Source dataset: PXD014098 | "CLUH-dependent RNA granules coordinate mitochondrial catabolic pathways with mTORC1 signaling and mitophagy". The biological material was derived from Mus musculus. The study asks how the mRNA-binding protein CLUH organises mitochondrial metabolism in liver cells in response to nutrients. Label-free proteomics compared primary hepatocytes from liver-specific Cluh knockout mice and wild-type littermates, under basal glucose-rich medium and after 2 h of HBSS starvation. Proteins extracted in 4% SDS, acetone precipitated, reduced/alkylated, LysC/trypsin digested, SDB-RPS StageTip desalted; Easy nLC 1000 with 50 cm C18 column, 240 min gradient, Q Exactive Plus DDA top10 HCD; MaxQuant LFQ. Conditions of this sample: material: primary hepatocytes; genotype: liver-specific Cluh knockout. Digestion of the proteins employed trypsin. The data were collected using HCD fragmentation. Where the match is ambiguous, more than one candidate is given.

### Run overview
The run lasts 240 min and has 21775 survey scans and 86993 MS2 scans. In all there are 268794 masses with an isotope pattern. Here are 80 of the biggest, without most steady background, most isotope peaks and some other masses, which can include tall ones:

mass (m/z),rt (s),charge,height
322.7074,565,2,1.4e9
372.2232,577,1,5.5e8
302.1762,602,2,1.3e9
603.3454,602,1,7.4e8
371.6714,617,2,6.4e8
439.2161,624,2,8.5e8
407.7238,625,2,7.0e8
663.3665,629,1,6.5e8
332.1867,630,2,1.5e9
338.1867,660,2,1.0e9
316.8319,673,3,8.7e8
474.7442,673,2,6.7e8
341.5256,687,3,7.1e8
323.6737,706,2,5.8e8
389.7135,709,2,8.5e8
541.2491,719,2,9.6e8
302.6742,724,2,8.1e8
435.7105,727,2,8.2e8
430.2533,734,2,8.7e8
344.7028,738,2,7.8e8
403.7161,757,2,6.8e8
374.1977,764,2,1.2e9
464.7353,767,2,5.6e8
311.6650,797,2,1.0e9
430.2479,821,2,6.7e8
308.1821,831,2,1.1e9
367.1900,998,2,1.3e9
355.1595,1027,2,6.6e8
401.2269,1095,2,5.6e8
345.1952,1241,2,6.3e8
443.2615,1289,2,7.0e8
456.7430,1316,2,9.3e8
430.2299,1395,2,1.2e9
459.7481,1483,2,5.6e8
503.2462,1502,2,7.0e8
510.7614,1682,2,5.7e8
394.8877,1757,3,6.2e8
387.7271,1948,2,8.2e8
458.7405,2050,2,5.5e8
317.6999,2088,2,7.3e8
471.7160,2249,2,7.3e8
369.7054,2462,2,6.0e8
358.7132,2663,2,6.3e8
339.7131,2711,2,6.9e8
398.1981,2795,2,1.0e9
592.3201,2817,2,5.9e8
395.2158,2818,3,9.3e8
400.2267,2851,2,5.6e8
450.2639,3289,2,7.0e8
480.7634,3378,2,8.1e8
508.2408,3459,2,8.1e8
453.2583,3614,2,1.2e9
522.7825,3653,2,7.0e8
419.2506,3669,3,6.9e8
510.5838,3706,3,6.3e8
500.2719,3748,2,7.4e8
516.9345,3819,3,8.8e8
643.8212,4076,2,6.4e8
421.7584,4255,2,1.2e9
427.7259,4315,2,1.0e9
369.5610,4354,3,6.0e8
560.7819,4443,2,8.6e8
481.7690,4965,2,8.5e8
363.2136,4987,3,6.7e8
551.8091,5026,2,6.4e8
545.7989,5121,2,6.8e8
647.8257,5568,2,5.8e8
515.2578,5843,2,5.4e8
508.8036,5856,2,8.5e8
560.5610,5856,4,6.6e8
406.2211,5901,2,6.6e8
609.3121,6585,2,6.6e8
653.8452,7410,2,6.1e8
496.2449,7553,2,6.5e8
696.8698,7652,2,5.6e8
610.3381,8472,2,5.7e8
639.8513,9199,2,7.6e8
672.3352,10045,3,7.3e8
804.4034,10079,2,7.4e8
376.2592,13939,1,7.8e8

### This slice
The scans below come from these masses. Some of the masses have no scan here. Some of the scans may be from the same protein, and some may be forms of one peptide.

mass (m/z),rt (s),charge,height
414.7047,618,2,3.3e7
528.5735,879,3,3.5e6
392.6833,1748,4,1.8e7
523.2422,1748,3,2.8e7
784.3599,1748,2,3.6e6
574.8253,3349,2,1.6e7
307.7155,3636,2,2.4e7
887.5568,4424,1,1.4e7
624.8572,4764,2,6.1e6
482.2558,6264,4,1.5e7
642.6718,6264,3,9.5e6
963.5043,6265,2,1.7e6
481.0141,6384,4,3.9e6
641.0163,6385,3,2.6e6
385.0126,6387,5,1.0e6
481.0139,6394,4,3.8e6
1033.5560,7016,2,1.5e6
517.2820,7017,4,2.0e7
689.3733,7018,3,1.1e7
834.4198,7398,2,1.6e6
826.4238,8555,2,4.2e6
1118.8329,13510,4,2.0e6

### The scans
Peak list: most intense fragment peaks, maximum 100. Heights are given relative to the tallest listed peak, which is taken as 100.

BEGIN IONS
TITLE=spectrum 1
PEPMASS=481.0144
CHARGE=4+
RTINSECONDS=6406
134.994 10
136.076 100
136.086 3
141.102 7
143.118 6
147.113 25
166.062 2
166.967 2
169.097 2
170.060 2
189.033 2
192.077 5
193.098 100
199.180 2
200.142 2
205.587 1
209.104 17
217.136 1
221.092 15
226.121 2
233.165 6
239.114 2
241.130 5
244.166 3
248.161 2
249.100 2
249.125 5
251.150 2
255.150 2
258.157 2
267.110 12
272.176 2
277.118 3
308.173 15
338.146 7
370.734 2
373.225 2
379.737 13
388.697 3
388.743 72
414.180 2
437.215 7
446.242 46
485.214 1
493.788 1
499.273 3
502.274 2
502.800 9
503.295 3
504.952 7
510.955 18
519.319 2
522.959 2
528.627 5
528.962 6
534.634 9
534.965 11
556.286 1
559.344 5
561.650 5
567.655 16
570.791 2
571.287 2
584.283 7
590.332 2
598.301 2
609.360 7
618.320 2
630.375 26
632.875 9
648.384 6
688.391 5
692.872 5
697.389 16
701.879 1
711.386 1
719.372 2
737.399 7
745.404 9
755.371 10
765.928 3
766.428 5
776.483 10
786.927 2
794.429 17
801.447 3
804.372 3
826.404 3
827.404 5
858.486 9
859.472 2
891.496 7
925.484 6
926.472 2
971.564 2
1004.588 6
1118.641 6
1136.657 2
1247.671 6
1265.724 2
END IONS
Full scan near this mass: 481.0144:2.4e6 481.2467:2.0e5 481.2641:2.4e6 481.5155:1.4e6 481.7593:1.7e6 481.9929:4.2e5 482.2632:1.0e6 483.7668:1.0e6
Annotation:
147.113  y1 +K
776.483  y6
388.743  y6++
891.496  y7 +D
1004.588  y8 +L
502.800  y8++
559.344  y9++ +I
373.225  y9+++
632.875  y10++ +F
697.389  y11++ +E
765.928  y12++ +H
510.955  y12+++
801.447  y13++ +A
534.634  y13+++
567.655  y14+++ +V
221.092  b2 +GY
804.372  b7
379.737  y6-H2O++
493.788  y8-H2O++
688.391  y11-H2O++
193.098  a2
209.104  internal AH
239.114  internal HE-CO
249.100  internal HE-H2O
249.125  internal EF-CO
258.157  internal TR
267.110  internal HE
277.118  internal EF
308.173  internal VAH
338.146  internal AHE
414.180  internal HEF
437.215  internal VAHE
485.214  internal AHEF
136.076  imm Y
534.965  y13+++ 13C
Putative peptide: GYVAHEFILDTRPFKK
Estimated probability: 0.99
From: Glycine dehydrogenase (decarboxylating), mitochondrial (Gldc, Q91W43)

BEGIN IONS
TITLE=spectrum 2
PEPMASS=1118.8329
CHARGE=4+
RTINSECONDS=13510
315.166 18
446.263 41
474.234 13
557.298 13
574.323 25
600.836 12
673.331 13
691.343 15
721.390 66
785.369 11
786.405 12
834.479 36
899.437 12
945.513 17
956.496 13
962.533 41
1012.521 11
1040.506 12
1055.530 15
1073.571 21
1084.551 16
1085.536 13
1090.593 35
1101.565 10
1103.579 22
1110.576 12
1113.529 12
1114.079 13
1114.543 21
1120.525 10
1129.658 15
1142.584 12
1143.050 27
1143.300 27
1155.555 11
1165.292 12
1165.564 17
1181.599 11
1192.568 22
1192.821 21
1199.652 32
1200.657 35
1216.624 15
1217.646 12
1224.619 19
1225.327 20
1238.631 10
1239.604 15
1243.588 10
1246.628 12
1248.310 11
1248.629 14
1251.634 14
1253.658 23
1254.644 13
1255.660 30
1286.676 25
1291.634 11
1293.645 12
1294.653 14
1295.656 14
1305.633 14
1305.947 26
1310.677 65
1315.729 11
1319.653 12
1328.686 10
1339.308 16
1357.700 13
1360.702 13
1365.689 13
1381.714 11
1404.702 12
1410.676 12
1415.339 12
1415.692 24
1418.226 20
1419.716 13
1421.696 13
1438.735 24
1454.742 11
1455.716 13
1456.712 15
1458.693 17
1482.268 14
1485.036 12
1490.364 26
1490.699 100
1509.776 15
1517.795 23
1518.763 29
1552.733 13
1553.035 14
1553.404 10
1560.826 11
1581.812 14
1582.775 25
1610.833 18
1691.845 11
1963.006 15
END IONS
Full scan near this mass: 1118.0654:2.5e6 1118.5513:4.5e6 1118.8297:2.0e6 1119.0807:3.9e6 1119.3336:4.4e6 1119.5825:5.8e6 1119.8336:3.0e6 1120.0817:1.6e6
Annotation:
446.263  y4
574.323  y5 +Q
721.390  y6 +F
834.479  y7 +L
962.533  y8 +Q
1090.593  y9 +Q
1253.658  y10 +Y
1310.677  y11 +G
1438.735  y12 +Q
1509.776  y13 +A
1963.006  y17
1328.686  y34+++
1357.700  y35+++ +S
315.166  b3 +LNS
899.437  b9
1012.521  b10 +I
1255.660  b22++
1360.702  b24++ +PL
1418.226  b25++ +D
1482.268  b26++ +Q
1517.795  b27++ +A
1581.812  b28++ +Q
1691.845  b30++ +GY
557.298  y5-NH3
945.513  y8-NH3
1073.571  y9-NH3
1293.645  y11-NH3
1421.696  y12-NH3
785.369  b8-NH3
1246.628  b22-H2O++
1295.656  b23-NH3++
1294.653  y11-NH3 13C
Putative peptide: LNSSSELAPITWREFANIHPFVPLDQAQGYQQLFQGLEK
Estimated probability: 0.90
From: Glycine dehydrogenase (decarboxylating), mitochondrial (Gldc, Q91W43)

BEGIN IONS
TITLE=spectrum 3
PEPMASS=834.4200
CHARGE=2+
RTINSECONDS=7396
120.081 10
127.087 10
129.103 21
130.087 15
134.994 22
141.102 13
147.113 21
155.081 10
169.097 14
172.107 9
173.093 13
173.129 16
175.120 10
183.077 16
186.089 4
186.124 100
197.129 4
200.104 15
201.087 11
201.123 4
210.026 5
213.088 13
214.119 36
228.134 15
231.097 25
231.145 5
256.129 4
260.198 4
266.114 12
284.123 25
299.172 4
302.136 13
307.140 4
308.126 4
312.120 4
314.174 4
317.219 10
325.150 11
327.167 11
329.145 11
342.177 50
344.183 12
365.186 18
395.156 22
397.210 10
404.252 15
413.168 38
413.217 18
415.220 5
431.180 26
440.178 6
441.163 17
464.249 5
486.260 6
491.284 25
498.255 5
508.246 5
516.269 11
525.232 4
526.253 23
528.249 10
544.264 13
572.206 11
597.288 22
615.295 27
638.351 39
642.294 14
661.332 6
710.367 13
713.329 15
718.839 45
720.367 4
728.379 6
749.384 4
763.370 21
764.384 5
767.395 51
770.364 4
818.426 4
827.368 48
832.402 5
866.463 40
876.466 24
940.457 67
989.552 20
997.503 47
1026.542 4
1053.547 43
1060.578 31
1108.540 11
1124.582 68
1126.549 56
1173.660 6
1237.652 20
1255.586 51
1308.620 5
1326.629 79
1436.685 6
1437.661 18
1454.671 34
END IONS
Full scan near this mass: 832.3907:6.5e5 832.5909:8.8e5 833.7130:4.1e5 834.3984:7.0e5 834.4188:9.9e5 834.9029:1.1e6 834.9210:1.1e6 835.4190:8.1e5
Annotation:
147.113  y1 +K
365.186  y3 +M[Oxidation]A
528.249  y4 +Y
642.294  y5 +N
713.329  y6 +A
827.368  y7 +N
940.457  y8 +L
1053.547  y9 +I
1124.582  y10 +A
1237.652  y11 +I
201.087  b2 +EA
302.136  b3 +T
431.180  b4 +E
544.264  b5 +I
615.295  b6 +A
728.379  b7 +I
1026.542  b10 +LNA
129.103  y1-H2O
130.087  y1-NH3
201.123  y2-NH3
464.249  y4-CH4SO
763.370  y7-CH4SO
1060.578  y10-CH4SO
1173.660  y11-CH4SO
183.077  b2-H2O
284.123  b3-H2O
413.168  b4-H2O
526.253  b5-H2O
597.288  b6-H2O
710.367  b7-H2O
173.093  a2
516.269  a5
299.172  internal LNA
314.174  internal EIA
344.183  internal TEI
413.217  internal LNAN
415.220  internal ATEI
Putative peptide: EATEIAILNANYM[Oxidation]AK
Estimated probability: 0.99
From: Glycine dehydrogenase (decarboxylating), mitochondrial (Gldc, Q91W43)

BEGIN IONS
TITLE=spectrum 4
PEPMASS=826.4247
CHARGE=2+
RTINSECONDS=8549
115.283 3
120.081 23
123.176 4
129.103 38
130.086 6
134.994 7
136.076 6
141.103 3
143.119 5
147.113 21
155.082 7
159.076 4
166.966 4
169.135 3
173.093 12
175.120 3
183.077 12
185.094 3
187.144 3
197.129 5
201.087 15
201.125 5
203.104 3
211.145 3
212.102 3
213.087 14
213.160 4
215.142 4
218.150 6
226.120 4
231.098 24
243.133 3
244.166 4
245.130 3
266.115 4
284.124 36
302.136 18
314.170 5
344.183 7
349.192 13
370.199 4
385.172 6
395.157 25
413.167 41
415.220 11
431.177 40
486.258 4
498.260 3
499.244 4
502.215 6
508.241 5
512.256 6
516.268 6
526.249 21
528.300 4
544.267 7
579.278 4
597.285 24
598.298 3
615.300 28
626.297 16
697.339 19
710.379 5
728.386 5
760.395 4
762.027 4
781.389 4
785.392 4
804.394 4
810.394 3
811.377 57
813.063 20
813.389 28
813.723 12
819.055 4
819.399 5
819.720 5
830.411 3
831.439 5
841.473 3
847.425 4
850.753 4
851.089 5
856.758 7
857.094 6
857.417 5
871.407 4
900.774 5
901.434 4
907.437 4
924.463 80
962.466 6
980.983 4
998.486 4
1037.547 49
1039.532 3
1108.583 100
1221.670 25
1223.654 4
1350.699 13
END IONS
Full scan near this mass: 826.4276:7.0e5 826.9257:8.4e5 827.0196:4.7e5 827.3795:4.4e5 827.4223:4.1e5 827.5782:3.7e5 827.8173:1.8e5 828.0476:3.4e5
Relative to scan 3, the neutral mass is about 15.99 Da lighter. The peaks in common include scan 3's b2, b3, b4, b5, b6, b7 and y1. Shifted by that mass: scan 3's y3 to 349.192, y4 to 512.256, y5 to 626.297, y6 to 697.339, y7 to 811.377.
Annotation:
147.113  y1 +K
218.150  y2 +A
349.192  y3 +M
512.256  y4 +Y
626.297  y5 +N
697.339  y6 +A
811.377  y7 +N
924.463  y8 +L
1037.547  y9 +I
1108.583  y10 +A
1221.670  y11 +I
1350.699  y12 +E
201.087  b2 +EA
302.136  b3 +T
431.177  b4 +E
544.267  b5 +I
615.300  b6 +A
728.386  b7 +I
841.473  b8 +L
129.103  y1-H2O
130.086  y1-NH3
201.125  y2-NH3
907.437  y8-NH3
183.077  b2-H2O
284.124  b3-H2O
413.167  b4-H2O
526.249  b5-H2O
597.285  b6-H2O
710.379  b7-H2O
173.093  a2
516.268  a5
203.104  internal TE-CO
213.087  internal TE-H2O
215.142  internal EI-CO
231.098  internal TE
243.133  internal EI
314.170  internal EIA
344.183  internal TEI
415.220  internal ATEI
136.076  imm Y
Putative peptide: EATEIAILNANYMAK
Estimated probability: 0.99
From: Glycine dehydrogenase (decarboxylating), mitochondrial (Gldc, Q91W43)

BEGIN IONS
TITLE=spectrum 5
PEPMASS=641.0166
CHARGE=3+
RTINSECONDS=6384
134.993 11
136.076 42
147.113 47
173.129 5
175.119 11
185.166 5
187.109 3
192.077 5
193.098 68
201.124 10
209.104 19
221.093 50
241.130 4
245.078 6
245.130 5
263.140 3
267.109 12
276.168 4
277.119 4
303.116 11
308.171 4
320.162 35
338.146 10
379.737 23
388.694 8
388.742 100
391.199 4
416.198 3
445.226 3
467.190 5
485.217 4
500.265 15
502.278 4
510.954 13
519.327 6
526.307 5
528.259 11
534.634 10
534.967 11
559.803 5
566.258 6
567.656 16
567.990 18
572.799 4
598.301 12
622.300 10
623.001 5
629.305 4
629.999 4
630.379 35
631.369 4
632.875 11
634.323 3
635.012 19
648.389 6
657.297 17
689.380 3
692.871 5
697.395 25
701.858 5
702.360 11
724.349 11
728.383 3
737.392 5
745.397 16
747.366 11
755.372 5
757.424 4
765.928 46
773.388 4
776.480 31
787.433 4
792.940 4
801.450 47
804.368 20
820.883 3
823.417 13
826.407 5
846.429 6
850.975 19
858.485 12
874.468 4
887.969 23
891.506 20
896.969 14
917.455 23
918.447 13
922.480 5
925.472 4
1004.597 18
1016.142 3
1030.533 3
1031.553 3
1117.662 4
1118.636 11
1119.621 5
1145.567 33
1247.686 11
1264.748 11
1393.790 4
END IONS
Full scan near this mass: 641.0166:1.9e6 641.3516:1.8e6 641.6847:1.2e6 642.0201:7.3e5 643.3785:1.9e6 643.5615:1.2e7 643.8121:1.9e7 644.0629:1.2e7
The same neutral mass as scan 1, at another charge and at about the same time. Shared peaks include that scan's y7, y8, y10++, y11++, y12++, y13++, y13+++ and y14+++.
Annotation:
147.113  y1 +K
519.327  y4 +PFK
776.480  y6 +TR
388.742  y6++
891.506  y7 +D
1004.597  y8 +L
1117.662  y9 +I
1264.748  y10 +F
632.875  y10++
1393.790  y11 +E
697.395  y11++
765.928  y12++ +H
801.450  y13++ +A
534.634  y13+++
850.975  y14++ +V
567.656  y14+++
221.093  b2 +GY
320.162  b3 +V
391.199  b4 +A
528.259  b5 +H
657.297  b6 +E
804.368  b7 +F
917.455  b8 +I
1030.533  b9 +L
1145.567  b10 +D
701.858  b12++ +TR
887.969  b15++ +PFK
379.737  y6-H2O++
874.468  y7-NH3
757.424  y12-NH3++
792.940  y13-NH3++
193.098  a2
500.265  a5
629.305  a6
635.012  parent-H2O+++
209.104  internal AH
245.130  internal PF
263.140  internal YV
267.109  internal HE
277.119  internal EF
308.171  internal VAH
338.146  internal AHE
485.217  internal AHEF
502.278  internal TRPF
136.076  imm Y
534.967  y13+++ 13C
567.990  y14+++ 13C
Putative peptide: GYVAHEFILDTRPFKK
Estimated probability: 0.99
From: Glycine dehydrogenase (decarboxylating), mitochondrial (Gldc, Q91W43)

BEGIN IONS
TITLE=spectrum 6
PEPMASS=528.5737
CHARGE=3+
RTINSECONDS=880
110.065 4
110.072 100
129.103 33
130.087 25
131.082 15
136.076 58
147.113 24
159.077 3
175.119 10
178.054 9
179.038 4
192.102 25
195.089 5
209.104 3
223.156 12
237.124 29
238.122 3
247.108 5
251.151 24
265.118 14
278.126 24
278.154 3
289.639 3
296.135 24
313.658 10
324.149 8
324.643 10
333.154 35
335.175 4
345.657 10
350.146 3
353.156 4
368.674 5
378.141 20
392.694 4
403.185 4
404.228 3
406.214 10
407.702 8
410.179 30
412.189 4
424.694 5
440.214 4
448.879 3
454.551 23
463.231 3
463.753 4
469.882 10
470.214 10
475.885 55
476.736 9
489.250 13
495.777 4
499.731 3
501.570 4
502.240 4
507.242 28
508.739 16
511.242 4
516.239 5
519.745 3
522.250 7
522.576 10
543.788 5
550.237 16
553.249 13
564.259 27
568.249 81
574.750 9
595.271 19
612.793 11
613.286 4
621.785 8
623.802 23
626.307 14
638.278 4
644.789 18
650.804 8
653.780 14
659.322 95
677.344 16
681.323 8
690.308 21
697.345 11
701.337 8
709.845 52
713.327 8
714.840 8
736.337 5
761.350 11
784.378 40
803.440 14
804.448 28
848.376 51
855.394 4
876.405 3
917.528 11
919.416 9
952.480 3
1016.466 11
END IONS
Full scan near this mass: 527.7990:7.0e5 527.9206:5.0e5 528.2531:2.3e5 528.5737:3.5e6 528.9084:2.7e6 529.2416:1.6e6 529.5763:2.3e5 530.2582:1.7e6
Annotation:
147.113  y1 +K
278.154  y2 +M
335.175  y3 +G
406.214  y4 +A
553.249  y5 +M[Oxidation]
690.308  y6 +H
345.657  y6++
761.350  y7 +A
848.376  y8 +S
424.694  y8++
919.416  y9 +A
1016.466  y10 +P
508.739  y10++
644.789  y13++ +GTN
713.327  y14++ +H
475.885  y14+++
159.077  b2 +SA
296.135  b3 +H
353.156  b4 +G
568.249  b6 +TN
333.154  b7++ +P
736.337  b8 +A
368.674  b8++
412.189  b9++ +S
516.239  b11++ +AH
653.780  b14++ +M[Oxidation]AG
129.103  y1-H2O
130.087  y1-NH3
489.250  y5-CH4SO
626.307  y6-CH4SO
313.658  y6-CH4SO++
697.345  y7-CH4SO
784.378  y8-CH4SO
392.694  y8-CH4SO++
476.736  y10-CH4SO++
499.731  y10-H2O++
612.793  y13-CH4SO++
681.323  y14-CH4SO++
278.126  b3-H2O
550.237  b6-H2O
324.149  b7-H2O++
324.643  b7-NH3++
403.185  b9-H2O++
876.405  b10-H2O
131.082  a2
507.242  parent-CH4SO+++
522.576  parent-H2O+++
410.179  internal HGTN
110.072  imm H
Putative peptide: SAHGTNPASAHM[Oxidation]AGMK
Estimated probability: 0.99
From: Glycine dehydrogenase (decarboxylating), mitochondrial (Gldc, Q91W43)

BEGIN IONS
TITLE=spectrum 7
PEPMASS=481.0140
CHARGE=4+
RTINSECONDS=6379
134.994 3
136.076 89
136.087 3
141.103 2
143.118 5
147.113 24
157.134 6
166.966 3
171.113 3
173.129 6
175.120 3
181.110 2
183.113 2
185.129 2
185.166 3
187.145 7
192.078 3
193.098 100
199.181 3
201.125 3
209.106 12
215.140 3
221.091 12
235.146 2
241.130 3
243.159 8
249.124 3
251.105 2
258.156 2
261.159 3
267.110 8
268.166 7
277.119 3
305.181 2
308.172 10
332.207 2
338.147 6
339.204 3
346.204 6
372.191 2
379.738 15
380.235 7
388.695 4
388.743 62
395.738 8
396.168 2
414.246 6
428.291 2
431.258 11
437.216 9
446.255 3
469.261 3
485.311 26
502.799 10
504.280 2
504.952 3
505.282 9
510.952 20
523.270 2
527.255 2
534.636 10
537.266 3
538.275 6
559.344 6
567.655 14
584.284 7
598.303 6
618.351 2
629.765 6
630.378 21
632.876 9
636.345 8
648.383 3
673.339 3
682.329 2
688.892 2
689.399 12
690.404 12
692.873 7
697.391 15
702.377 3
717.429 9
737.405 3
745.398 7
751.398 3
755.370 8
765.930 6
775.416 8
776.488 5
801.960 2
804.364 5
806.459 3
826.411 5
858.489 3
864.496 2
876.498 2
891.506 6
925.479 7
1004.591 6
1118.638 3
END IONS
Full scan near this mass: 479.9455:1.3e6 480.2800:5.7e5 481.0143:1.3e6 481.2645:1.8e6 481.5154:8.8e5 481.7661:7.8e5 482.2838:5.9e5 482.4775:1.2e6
The same neutral mass as scan 5, at another charge and at about the same time. Recurring here: that scan's y6++, y7, y8, y10++, y11++, y12++, y13+++ and y14+++.
Annotation:
147.113  y1 +K
776.488  y6
388.743  y6++
891.506  y7 +D
446.255  y7++
1004.591  y8 +L
502.799  y8++
559.344  y9++ +I
632.876  y10++ +F
697.391  y11++ +E
765.930  y12++ +H
510.952  y12+++
534.636  y13+++ +A
567.655  y14+++ +V
221.091  b2 +GY
804.364  b7
379.738  y6-H2O++
380.235  y6-NH3++
688.892  y11-NH3++
193.098  a2
143.118  internal VA-CO
171.113  internal VA
249.124  internal EF-CO
258.156  internal TR
261.159  internal FI
267.110  internal HE
277.119  internal EF
308.172  internal VAH
338.147  internal AHE
437.216  internal VAHE
136.076  imm Y
Putative peptide: GYVAHEFILDTRPFKK
Estimated probability: 0.99
From: Glycine dehydrogenase (decarboxylating), mitochondrial (Gldc, Q91W43)

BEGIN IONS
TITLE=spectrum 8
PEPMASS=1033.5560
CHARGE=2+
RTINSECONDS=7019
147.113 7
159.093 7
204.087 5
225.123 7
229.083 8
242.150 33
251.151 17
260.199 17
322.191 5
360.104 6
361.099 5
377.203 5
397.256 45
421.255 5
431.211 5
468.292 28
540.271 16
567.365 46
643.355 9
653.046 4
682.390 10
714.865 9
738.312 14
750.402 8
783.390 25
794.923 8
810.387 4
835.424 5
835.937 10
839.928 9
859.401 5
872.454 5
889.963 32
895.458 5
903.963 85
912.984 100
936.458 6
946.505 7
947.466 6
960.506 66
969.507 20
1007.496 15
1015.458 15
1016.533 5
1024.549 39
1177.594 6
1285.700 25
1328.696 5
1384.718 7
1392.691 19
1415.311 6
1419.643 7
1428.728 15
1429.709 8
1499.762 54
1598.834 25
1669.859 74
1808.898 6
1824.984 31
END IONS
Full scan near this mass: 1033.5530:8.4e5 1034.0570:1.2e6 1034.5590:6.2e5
Annotation:
147.113  y1 +K
260.199  y2 +L
397.256  y3 +H
468.292  y4 +A
567.365  y5 +V
682.390  y6 +D
1285.700  y11
643.355  y11++
750.402  y13++ +VD
1824.984  y16 +PVE
912.984  y16++
242.150  b2 +IQ
1384.718  b12
1499.762  b13 +D
1598.834  b14 +V
1669.859  b15 +A
835.424  b15++
903.963  b16++ +H
960.506  b17++ +L
225.123  b2-NH3
895.458  b16-NH3++
1024.549  parent-H2O++
251.151  internal HL
322.191  internal AHL
421.255  internal VAHL
540.271  internal PVEVD
Putative peptide: IQPVEVDRYGNIDVAHLK
Estimated probability: 0.99
From: Glycine dehydrogenase (decarboxylating), mitochondrial (Gldc, Q91W43)

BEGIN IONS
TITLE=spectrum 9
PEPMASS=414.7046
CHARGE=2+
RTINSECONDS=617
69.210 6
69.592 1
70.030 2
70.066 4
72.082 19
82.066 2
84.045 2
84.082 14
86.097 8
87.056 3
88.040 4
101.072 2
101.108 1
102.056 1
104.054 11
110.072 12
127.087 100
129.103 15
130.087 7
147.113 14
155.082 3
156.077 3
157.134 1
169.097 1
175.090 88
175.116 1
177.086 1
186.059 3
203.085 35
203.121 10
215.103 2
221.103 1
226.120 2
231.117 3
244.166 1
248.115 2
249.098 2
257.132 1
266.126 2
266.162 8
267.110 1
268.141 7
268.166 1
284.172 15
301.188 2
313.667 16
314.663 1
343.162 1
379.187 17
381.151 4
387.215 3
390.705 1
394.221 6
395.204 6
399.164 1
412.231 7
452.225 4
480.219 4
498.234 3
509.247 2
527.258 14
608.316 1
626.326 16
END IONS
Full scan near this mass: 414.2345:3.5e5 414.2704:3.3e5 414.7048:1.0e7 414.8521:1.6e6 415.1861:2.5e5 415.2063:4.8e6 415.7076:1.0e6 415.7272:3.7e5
Annotation:
147.113  y1 +K
284.172  y2 +H
412.231  y3 +Q
527.258  y4 +D
626.326  y5 +V
313.667  y5++
379.187  y6++ +M
203.085  b2 +AM
129.103  y1-H2O
130.087  y1-NH3
266.162  y2-H2O
394.221  y3-H2O
395.204  y3-NH3
509.247  y4-H2O
608.316  y5-H2O
175.090  a2
203.121  internal MV-CO
215.103  internal VD
231.117  internal MV
266.126  internal QH
343.162  internal VDQ
381.151  internal DQH
480.219  internal VDQH
72.082  imm V
84.045  imm Q-NH3
84.082  imm K-NH3
88.040  imm D
101.072  imm Q
101.108  imm K
104.054  imm M
110.072  imm H
Putative peptide: AMVDQHK
Estimated probability: 0.99
From: Glycine dehydrogenase (decarboxylating), mitochondrial (Gldc, Q91W43)

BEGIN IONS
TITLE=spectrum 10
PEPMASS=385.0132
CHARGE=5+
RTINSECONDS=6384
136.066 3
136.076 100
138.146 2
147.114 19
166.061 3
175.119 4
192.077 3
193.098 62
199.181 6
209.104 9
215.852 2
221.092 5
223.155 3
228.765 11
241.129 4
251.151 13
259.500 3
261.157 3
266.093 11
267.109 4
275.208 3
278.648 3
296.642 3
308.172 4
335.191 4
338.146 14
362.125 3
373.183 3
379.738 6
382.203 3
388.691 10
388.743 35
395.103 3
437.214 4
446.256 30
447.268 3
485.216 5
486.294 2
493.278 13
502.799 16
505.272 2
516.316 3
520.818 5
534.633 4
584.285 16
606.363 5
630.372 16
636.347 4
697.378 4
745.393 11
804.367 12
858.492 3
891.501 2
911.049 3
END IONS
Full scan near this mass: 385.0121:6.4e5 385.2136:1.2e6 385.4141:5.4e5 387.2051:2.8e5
Same neutral mass as scan 1, in a different charge state and at about the same time. Recurring here: that scan's b2, b7, y1, y6++, y7, y8++ and y13+++.
Annotation:
147.114  y1 +K
275.208  y2 +K
388.743  y6++
259.500  y6+++
891.501  y7 +D
446.256  y7++
502.799  y8++ +L
534.633  y13+++
221.092  b2 +GY
804.367  b7
379.738  y6-H2O++
193.098  a2
209.104  internal AH
267.109  internal HE
308.172  internal VAH
338.146  internal AHE
373.183  internal DTR
437.214  internal VAHE
485.216  internal AHEF
136.076  imm Y
Putative peptide: GYVAHEFILDTRPFKK
Estimated probability: 0.99
From: Glycine dehydrogenase (decarboxylating), mitochondrial (Gldc, Q91W43)

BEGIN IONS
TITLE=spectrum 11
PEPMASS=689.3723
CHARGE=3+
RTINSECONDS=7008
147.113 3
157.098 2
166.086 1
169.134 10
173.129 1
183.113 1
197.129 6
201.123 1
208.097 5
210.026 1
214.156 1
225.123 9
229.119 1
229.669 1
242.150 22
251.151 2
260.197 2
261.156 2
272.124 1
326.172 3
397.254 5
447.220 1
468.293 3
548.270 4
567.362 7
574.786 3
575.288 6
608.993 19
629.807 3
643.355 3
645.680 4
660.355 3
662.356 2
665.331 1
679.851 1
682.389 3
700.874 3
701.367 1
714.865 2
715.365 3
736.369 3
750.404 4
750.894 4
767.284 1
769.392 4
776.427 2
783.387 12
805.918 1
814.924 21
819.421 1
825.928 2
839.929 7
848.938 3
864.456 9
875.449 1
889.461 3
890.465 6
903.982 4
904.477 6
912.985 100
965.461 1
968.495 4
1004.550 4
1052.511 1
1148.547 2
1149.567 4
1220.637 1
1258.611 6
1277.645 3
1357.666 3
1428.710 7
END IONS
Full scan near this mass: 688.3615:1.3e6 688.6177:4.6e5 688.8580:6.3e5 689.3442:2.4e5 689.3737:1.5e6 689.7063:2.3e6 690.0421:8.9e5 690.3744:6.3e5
The same neutral mass as scan 8, at another charge and at about the same time. Recurring here: that scan's y2, y3, y4, y5, y6, y11++, y13++ and y16++.
Annotation:
147.113  y1 +K
260.197  y2 +L
397.254  y3 +H
468.293  y4 +A
567.362  y5 +V
682.389  y6 +D
643.355  y11++
700.874  y12++ +D
750.404  y13++ +V
814.924  y14++ +E
864.456  y15++ +V
912.985  y16++ +P
608.993  y16+++
242.150  b2 +IQ
805.918  y14-H2O++
903.982  y16-H2O++
904.477  y16-NH3++
968.495  y17-NH3++
225.123  b2-NH3
214.156  a2
169.134  internal PV-CO
197.129  internal PV
201.123  internal VE-CO
229.119  internal VE
251.151  internal HL
326.172  internal PVE
Putative peptide: IQPVEVDRYGNIDVAHLK
Estimated probability: 0.99
From: Glycine dehydrogenase (decarboxylating), mitochondrial (Gldc, Q91W43)

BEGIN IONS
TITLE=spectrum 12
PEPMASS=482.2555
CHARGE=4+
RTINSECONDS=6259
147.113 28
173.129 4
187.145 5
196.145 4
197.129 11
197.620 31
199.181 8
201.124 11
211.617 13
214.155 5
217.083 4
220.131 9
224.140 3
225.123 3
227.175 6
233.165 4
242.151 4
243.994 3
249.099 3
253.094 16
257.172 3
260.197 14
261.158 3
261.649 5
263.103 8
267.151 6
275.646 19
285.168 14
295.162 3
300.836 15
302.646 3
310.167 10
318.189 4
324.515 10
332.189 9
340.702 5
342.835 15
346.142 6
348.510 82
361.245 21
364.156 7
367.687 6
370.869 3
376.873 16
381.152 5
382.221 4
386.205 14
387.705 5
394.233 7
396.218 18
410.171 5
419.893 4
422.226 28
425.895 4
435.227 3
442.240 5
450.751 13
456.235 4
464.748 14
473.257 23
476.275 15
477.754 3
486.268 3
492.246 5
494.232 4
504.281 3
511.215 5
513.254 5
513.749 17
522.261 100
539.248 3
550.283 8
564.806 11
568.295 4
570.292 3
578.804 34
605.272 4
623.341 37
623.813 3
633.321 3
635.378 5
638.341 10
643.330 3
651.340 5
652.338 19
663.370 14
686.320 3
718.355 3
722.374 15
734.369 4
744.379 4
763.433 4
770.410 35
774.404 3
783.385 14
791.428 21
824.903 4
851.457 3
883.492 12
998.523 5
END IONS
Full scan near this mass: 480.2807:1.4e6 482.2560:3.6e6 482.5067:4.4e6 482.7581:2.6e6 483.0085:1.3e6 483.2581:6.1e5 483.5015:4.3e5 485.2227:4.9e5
Annotation:
147.113  y1 +K
260.197  y2 +L
361.245  y3 +T
476.275  y4 +D
623.341  y5 +F
770.410  y6 +F
883.492  y7 +L
998.523  y8 +D
568.295  y9++ +H
285.168  b3 +RAG
422.226  b4 +H
211.617  b4++
550.283  b5 +Q
275.646  b5++
663.370  b6 +L
332.189  b6++
791.428  b7 +Q
396.218  b7++
464.748  b8++ +H
310.167  b8+++
522.261  b9++ +D
348.510  b9+++
578.804  b10++ +L
386.205  b10+++
652.338  b11++ +F
435.227  b11+++
783.385  b13++ +FD
623.813  y10-NH3++
744.379  y12-NH3++
774.404  b7-NH3
387.705  b7-NH3++
456.235  b8-NH3++
513.254  b9-H2O++
513.749  b9-NH3++
570.292  b10-NH3++
643.330  b11-H2O++
824.903  b14-H2O++
257.172  a3
394.233  a4
635.378  a6
763.433  a7
477.754  parent-H2O++++
214.155  internal QL-CO
217.083  internal DT
233.165  internal LF-CO
242.151  internal QL
253.094  internal HD
261.158  internal LF
263.103  internal FD
381.152  internal QHD
410.171  internal FFD
Putative peptide: RAGHQLQHDLFFDTLK
Estimated probability: 0.99
From: Glycine dehydrogenase (decarboxylating), mitochondrial (Gldc, Q91W43)

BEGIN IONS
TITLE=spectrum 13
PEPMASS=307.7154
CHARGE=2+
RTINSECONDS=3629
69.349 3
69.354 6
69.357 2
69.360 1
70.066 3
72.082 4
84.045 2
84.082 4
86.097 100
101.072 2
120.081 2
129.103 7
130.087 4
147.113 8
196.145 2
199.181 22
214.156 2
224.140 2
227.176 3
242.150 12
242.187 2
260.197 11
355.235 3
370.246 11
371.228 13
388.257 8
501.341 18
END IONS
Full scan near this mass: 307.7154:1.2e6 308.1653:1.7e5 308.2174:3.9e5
Annotation: nothing assigned
Putative peptide: unassigned

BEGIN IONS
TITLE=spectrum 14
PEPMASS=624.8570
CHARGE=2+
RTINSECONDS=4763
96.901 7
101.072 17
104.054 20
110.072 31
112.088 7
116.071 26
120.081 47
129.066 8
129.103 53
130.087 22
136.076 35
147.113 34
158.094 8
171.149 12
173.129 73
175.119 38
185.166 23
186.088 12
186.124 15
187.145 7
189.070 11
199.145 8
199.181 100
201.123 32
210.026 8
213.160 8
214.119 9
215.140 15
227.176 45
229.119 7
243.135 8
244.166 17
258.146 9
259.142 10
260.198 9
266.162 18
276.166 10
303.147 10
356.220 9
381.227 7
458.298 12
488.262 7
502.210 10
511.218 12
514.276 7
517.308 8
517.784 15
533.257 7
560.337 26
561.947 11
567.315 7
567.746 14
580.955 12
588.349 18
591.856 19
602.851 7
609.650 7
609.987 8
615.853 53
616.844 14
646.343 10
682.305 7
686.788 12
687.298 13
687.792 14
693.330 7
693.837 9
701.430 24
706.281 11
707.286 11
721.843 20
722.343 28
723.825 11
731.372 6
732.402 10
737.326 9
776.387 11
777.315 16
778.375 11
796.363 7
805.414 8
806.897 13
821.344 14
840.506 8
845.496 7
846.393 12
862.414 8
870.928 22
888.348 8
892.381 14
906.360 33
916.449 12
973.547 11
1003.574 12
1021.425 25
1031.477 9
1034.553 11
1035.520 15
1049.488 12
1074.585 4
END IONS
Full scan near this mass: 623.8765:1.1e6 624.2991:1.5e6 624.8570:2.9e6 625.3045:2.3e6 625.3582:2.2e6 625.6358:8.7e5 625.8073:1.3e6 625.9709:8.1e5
Annotation:
175.119  y1 +R
276.166  y2 +T
517.308  y4 +LQ
588.349  y5 +A
701.430  y6 +L
560.337  y9++ +VYR
229.119  b2 +EV
732.402  b6
845.496  b7 +L
973.547  b8 +Q
1074.585  b9 +T
158.094  y1-NH3
259.142  y2-NH3
840.506  y7-NH3
1003.574  y8-NH3
201.123  a2
615.853  parent-H2O++
101.072  imm Q
112.088  imm R-NH3
136.076  imm Y
Putative peptide: EVYRLALQTR
Estimated probability: 0.99
From: Glycine dehydrogenase (decarboxylating), mitochondrial (Gldc, Q91W43)

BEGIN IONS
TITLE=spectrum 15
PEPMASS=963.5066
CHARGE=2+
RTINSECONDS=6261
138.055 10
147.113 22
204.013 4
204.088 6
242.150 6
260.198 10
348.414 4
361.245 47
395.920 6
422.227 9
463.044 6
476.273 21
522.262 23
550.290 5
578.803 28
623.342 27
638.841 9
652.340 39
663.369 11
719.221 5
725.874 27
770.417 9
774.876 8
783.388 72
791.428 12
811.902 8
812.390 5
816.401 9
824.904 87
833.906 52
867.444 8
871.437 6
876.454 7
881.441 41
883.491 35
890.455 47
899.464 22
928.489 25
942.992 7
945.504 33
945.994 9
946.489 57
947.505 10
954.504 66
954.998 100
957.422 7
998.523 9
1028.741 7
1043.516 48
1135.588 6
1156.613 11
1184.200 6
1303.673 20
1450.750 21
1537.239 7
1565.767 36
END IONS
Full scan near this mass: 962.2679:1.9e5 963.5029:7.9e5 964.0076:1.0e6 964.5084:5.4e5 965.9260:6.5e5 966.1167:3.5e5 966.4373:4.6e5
The same neutral mass as scan 12, in a different charge state and at about the same time. The peaks in common include that scan's y1, y2, y3, y4, y5, y6, y7 and y8.
Annotation:
147.113  y1 +K
260.198  y2 +L
361.245  y3 +T
476.273  y4 +D
623.342  y5 +F
770.417  y6 +F
883.491  y7 +L
998.523  y8 +D
1135.588  y9 +H
422.227  b4
550.290  b5 +Q
663.369  b6 +L
791.428  b7 +Q
928.489  b8 +H
1043.516  b9 +D
522.262  b9++
1156.613  b10 +L
578.803  b10++
1303.673  b11 +F
652.340  b11++
1450.750  b12 +F
725.874  b12++
1565.767  b13 +D
783.388  b13++
833.906  b14++ +T
890.455  b15++ +L
876.454  y15-H2O++
774.876  b13-NH3++
824.904  b14-H2O++
881.441  b15-H2O++
954.504  parent-H2O++
954.998  parent-NH3++
242.150  internal QL
Putative peptide: RAGHQLQHDLFFDTLK
Estimated probability: 0.99
From: Glycine dehydrogenase (decarboxylating), mitochondrial (Gldc, Q91W43)

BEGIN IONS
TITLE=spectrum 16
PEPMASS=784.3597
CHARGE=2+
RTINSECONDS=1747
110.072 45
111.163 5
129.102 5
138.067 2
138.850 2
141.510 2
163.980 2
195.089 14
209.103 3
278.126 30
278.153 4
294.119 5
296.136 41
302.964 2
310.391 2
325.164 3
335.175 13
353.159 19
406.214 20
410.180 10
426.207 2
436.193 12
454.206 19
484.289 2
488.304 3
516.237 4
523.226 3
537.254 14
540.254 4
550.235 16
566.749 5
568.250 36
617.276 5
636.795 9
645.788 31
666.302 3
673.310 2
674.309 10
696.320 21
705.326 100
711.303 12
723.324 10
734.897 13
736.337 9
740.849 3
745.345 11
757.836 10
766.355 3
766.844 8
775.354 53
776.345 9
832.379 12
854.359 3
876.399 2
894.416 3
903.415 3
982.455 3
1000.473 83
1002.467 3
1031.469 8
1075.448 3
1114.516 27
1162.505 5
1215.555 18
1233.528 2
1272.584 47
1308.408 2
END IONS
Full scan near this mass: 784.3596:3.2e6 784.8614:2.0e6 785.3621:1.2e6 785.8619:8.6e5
Compared with scan 6, the neutral mass is about 15.99 Da lighter. The peaks in common include that scan's b3, b4, b6, b8, b11++, y2, y3 and y4. Shifted by that mass, divided by the ion's charge: that scan's b14++ to 645.788, y5 to 537.254, y6 to 674.309, y7 to 745.345, y8 to 832.379.
Annotation:
278.153  y2 +MK
335.175  y3 +G
406.214  y4 +A
537.254  y5 +M
674.309  y6 +H
745.345  y7 +A
832.379  y8 +S
903.415  y9 +A
1000.473  y10 +P
1114.516  y11 +N
1215.555  y12 +T
1272.584  y13 +G
636.795  y13++
705.326  y14++ +H
740.849  y15++ +A
296.136  b3 +SAH
353.159  b4 +G
454.206  b5 +T
568.250  b6 +N
736.337  b8 +PA
894.416  b10 +SA
1031.469  b11 +H
516.237  b11++
1162.505  b12 +M
1233.528  b13 +A
617.276  b13++
645.788  b14++ +G
711.303  b15++ +M
129.102  y1-H2O
982.455  y10-H2O
696.320  y14-H2O++
278.126  b3-H2O
436.193  b5-H2O
550.235  b6-H2O
876.399  b10-H2O
325.164  a4
426.207  a5
540.254  a6
775.354  parent-H2O++
195.089  internal HG
209.103  internal AH
410.180  internal HGTN
110.072  imm H
Putative peptide: SAHGTNPASAHMAGMK
Estimated probability: 0.99
From: Glycine dehydrogenase (decarboxylating), mitochondrial (Gldc, Q91W43)

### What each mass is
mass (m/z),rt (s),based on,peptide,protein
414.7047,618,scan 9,AMVDQHK,Gldc
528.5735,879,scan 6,SAHGTNPASAHM[Oxidation]AGMK,Gldc
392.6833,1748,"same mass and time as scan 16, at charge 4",SAHGTNPASAHMAGMK,Gldc
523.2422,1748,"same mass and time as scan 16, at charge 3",SAHGTNPASAHMAGMK,Gldc
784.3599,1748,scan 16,SAHGTNPASAHMAGMK,Gldc
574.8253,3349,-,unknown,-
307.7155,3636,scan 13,unknown,-
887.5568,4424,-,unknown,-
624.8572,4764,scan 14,EVYRLALQTR,Gldc
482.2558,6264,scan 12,RAGHQLQHDLFFDTLK,Gldc
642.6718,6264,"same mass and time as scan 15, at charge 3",RAGHQLQHDLFFDTLK,Gldc
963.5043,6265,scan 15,RAGHQLQHDLFFDTLK,Gldc
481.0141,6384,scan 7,GYVAHEFILDTRPFKK,Gldc
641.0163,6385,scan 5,GYVAHEFILDTRPFKK,Gldc
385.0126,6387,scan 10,GYVAHEFILDTRPFKK,Gldc
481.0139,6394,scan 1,GYVAHEFILDTRPFKK,Gldc
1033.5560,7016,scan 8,IQPVEVDRYGNIDVAHLK,Gldc
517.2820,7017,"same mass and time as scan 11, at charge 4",IQPVEVDRYGNIDVAHLK,Gldc
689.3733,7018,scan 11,IQPVEVDRYGNIDVAHLK,Gldc
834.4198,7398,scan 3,EATEIAILNANYM[Oxidation]AK,Gldc
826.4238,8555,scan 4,EATEIAILNANYMAK,Gldc
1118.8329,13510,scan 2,LNSSSELAPITWREFANIHPFVPLDQAQGYQQLFQGLEK,Gldc

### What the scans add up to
- Scans 1, 2, 3, 4, 5, 6, 7, 8, 9, 10, 11, 12, 14, 15 and 16: 8 peptides of Glycine dehydrogenase (decarboxylating), mitochondrial (Gldc, Q91W43). These scans cover residues 364-373, 429-444, 567-605, 654-694, 833-847 and 862-877 of its 1025 residues.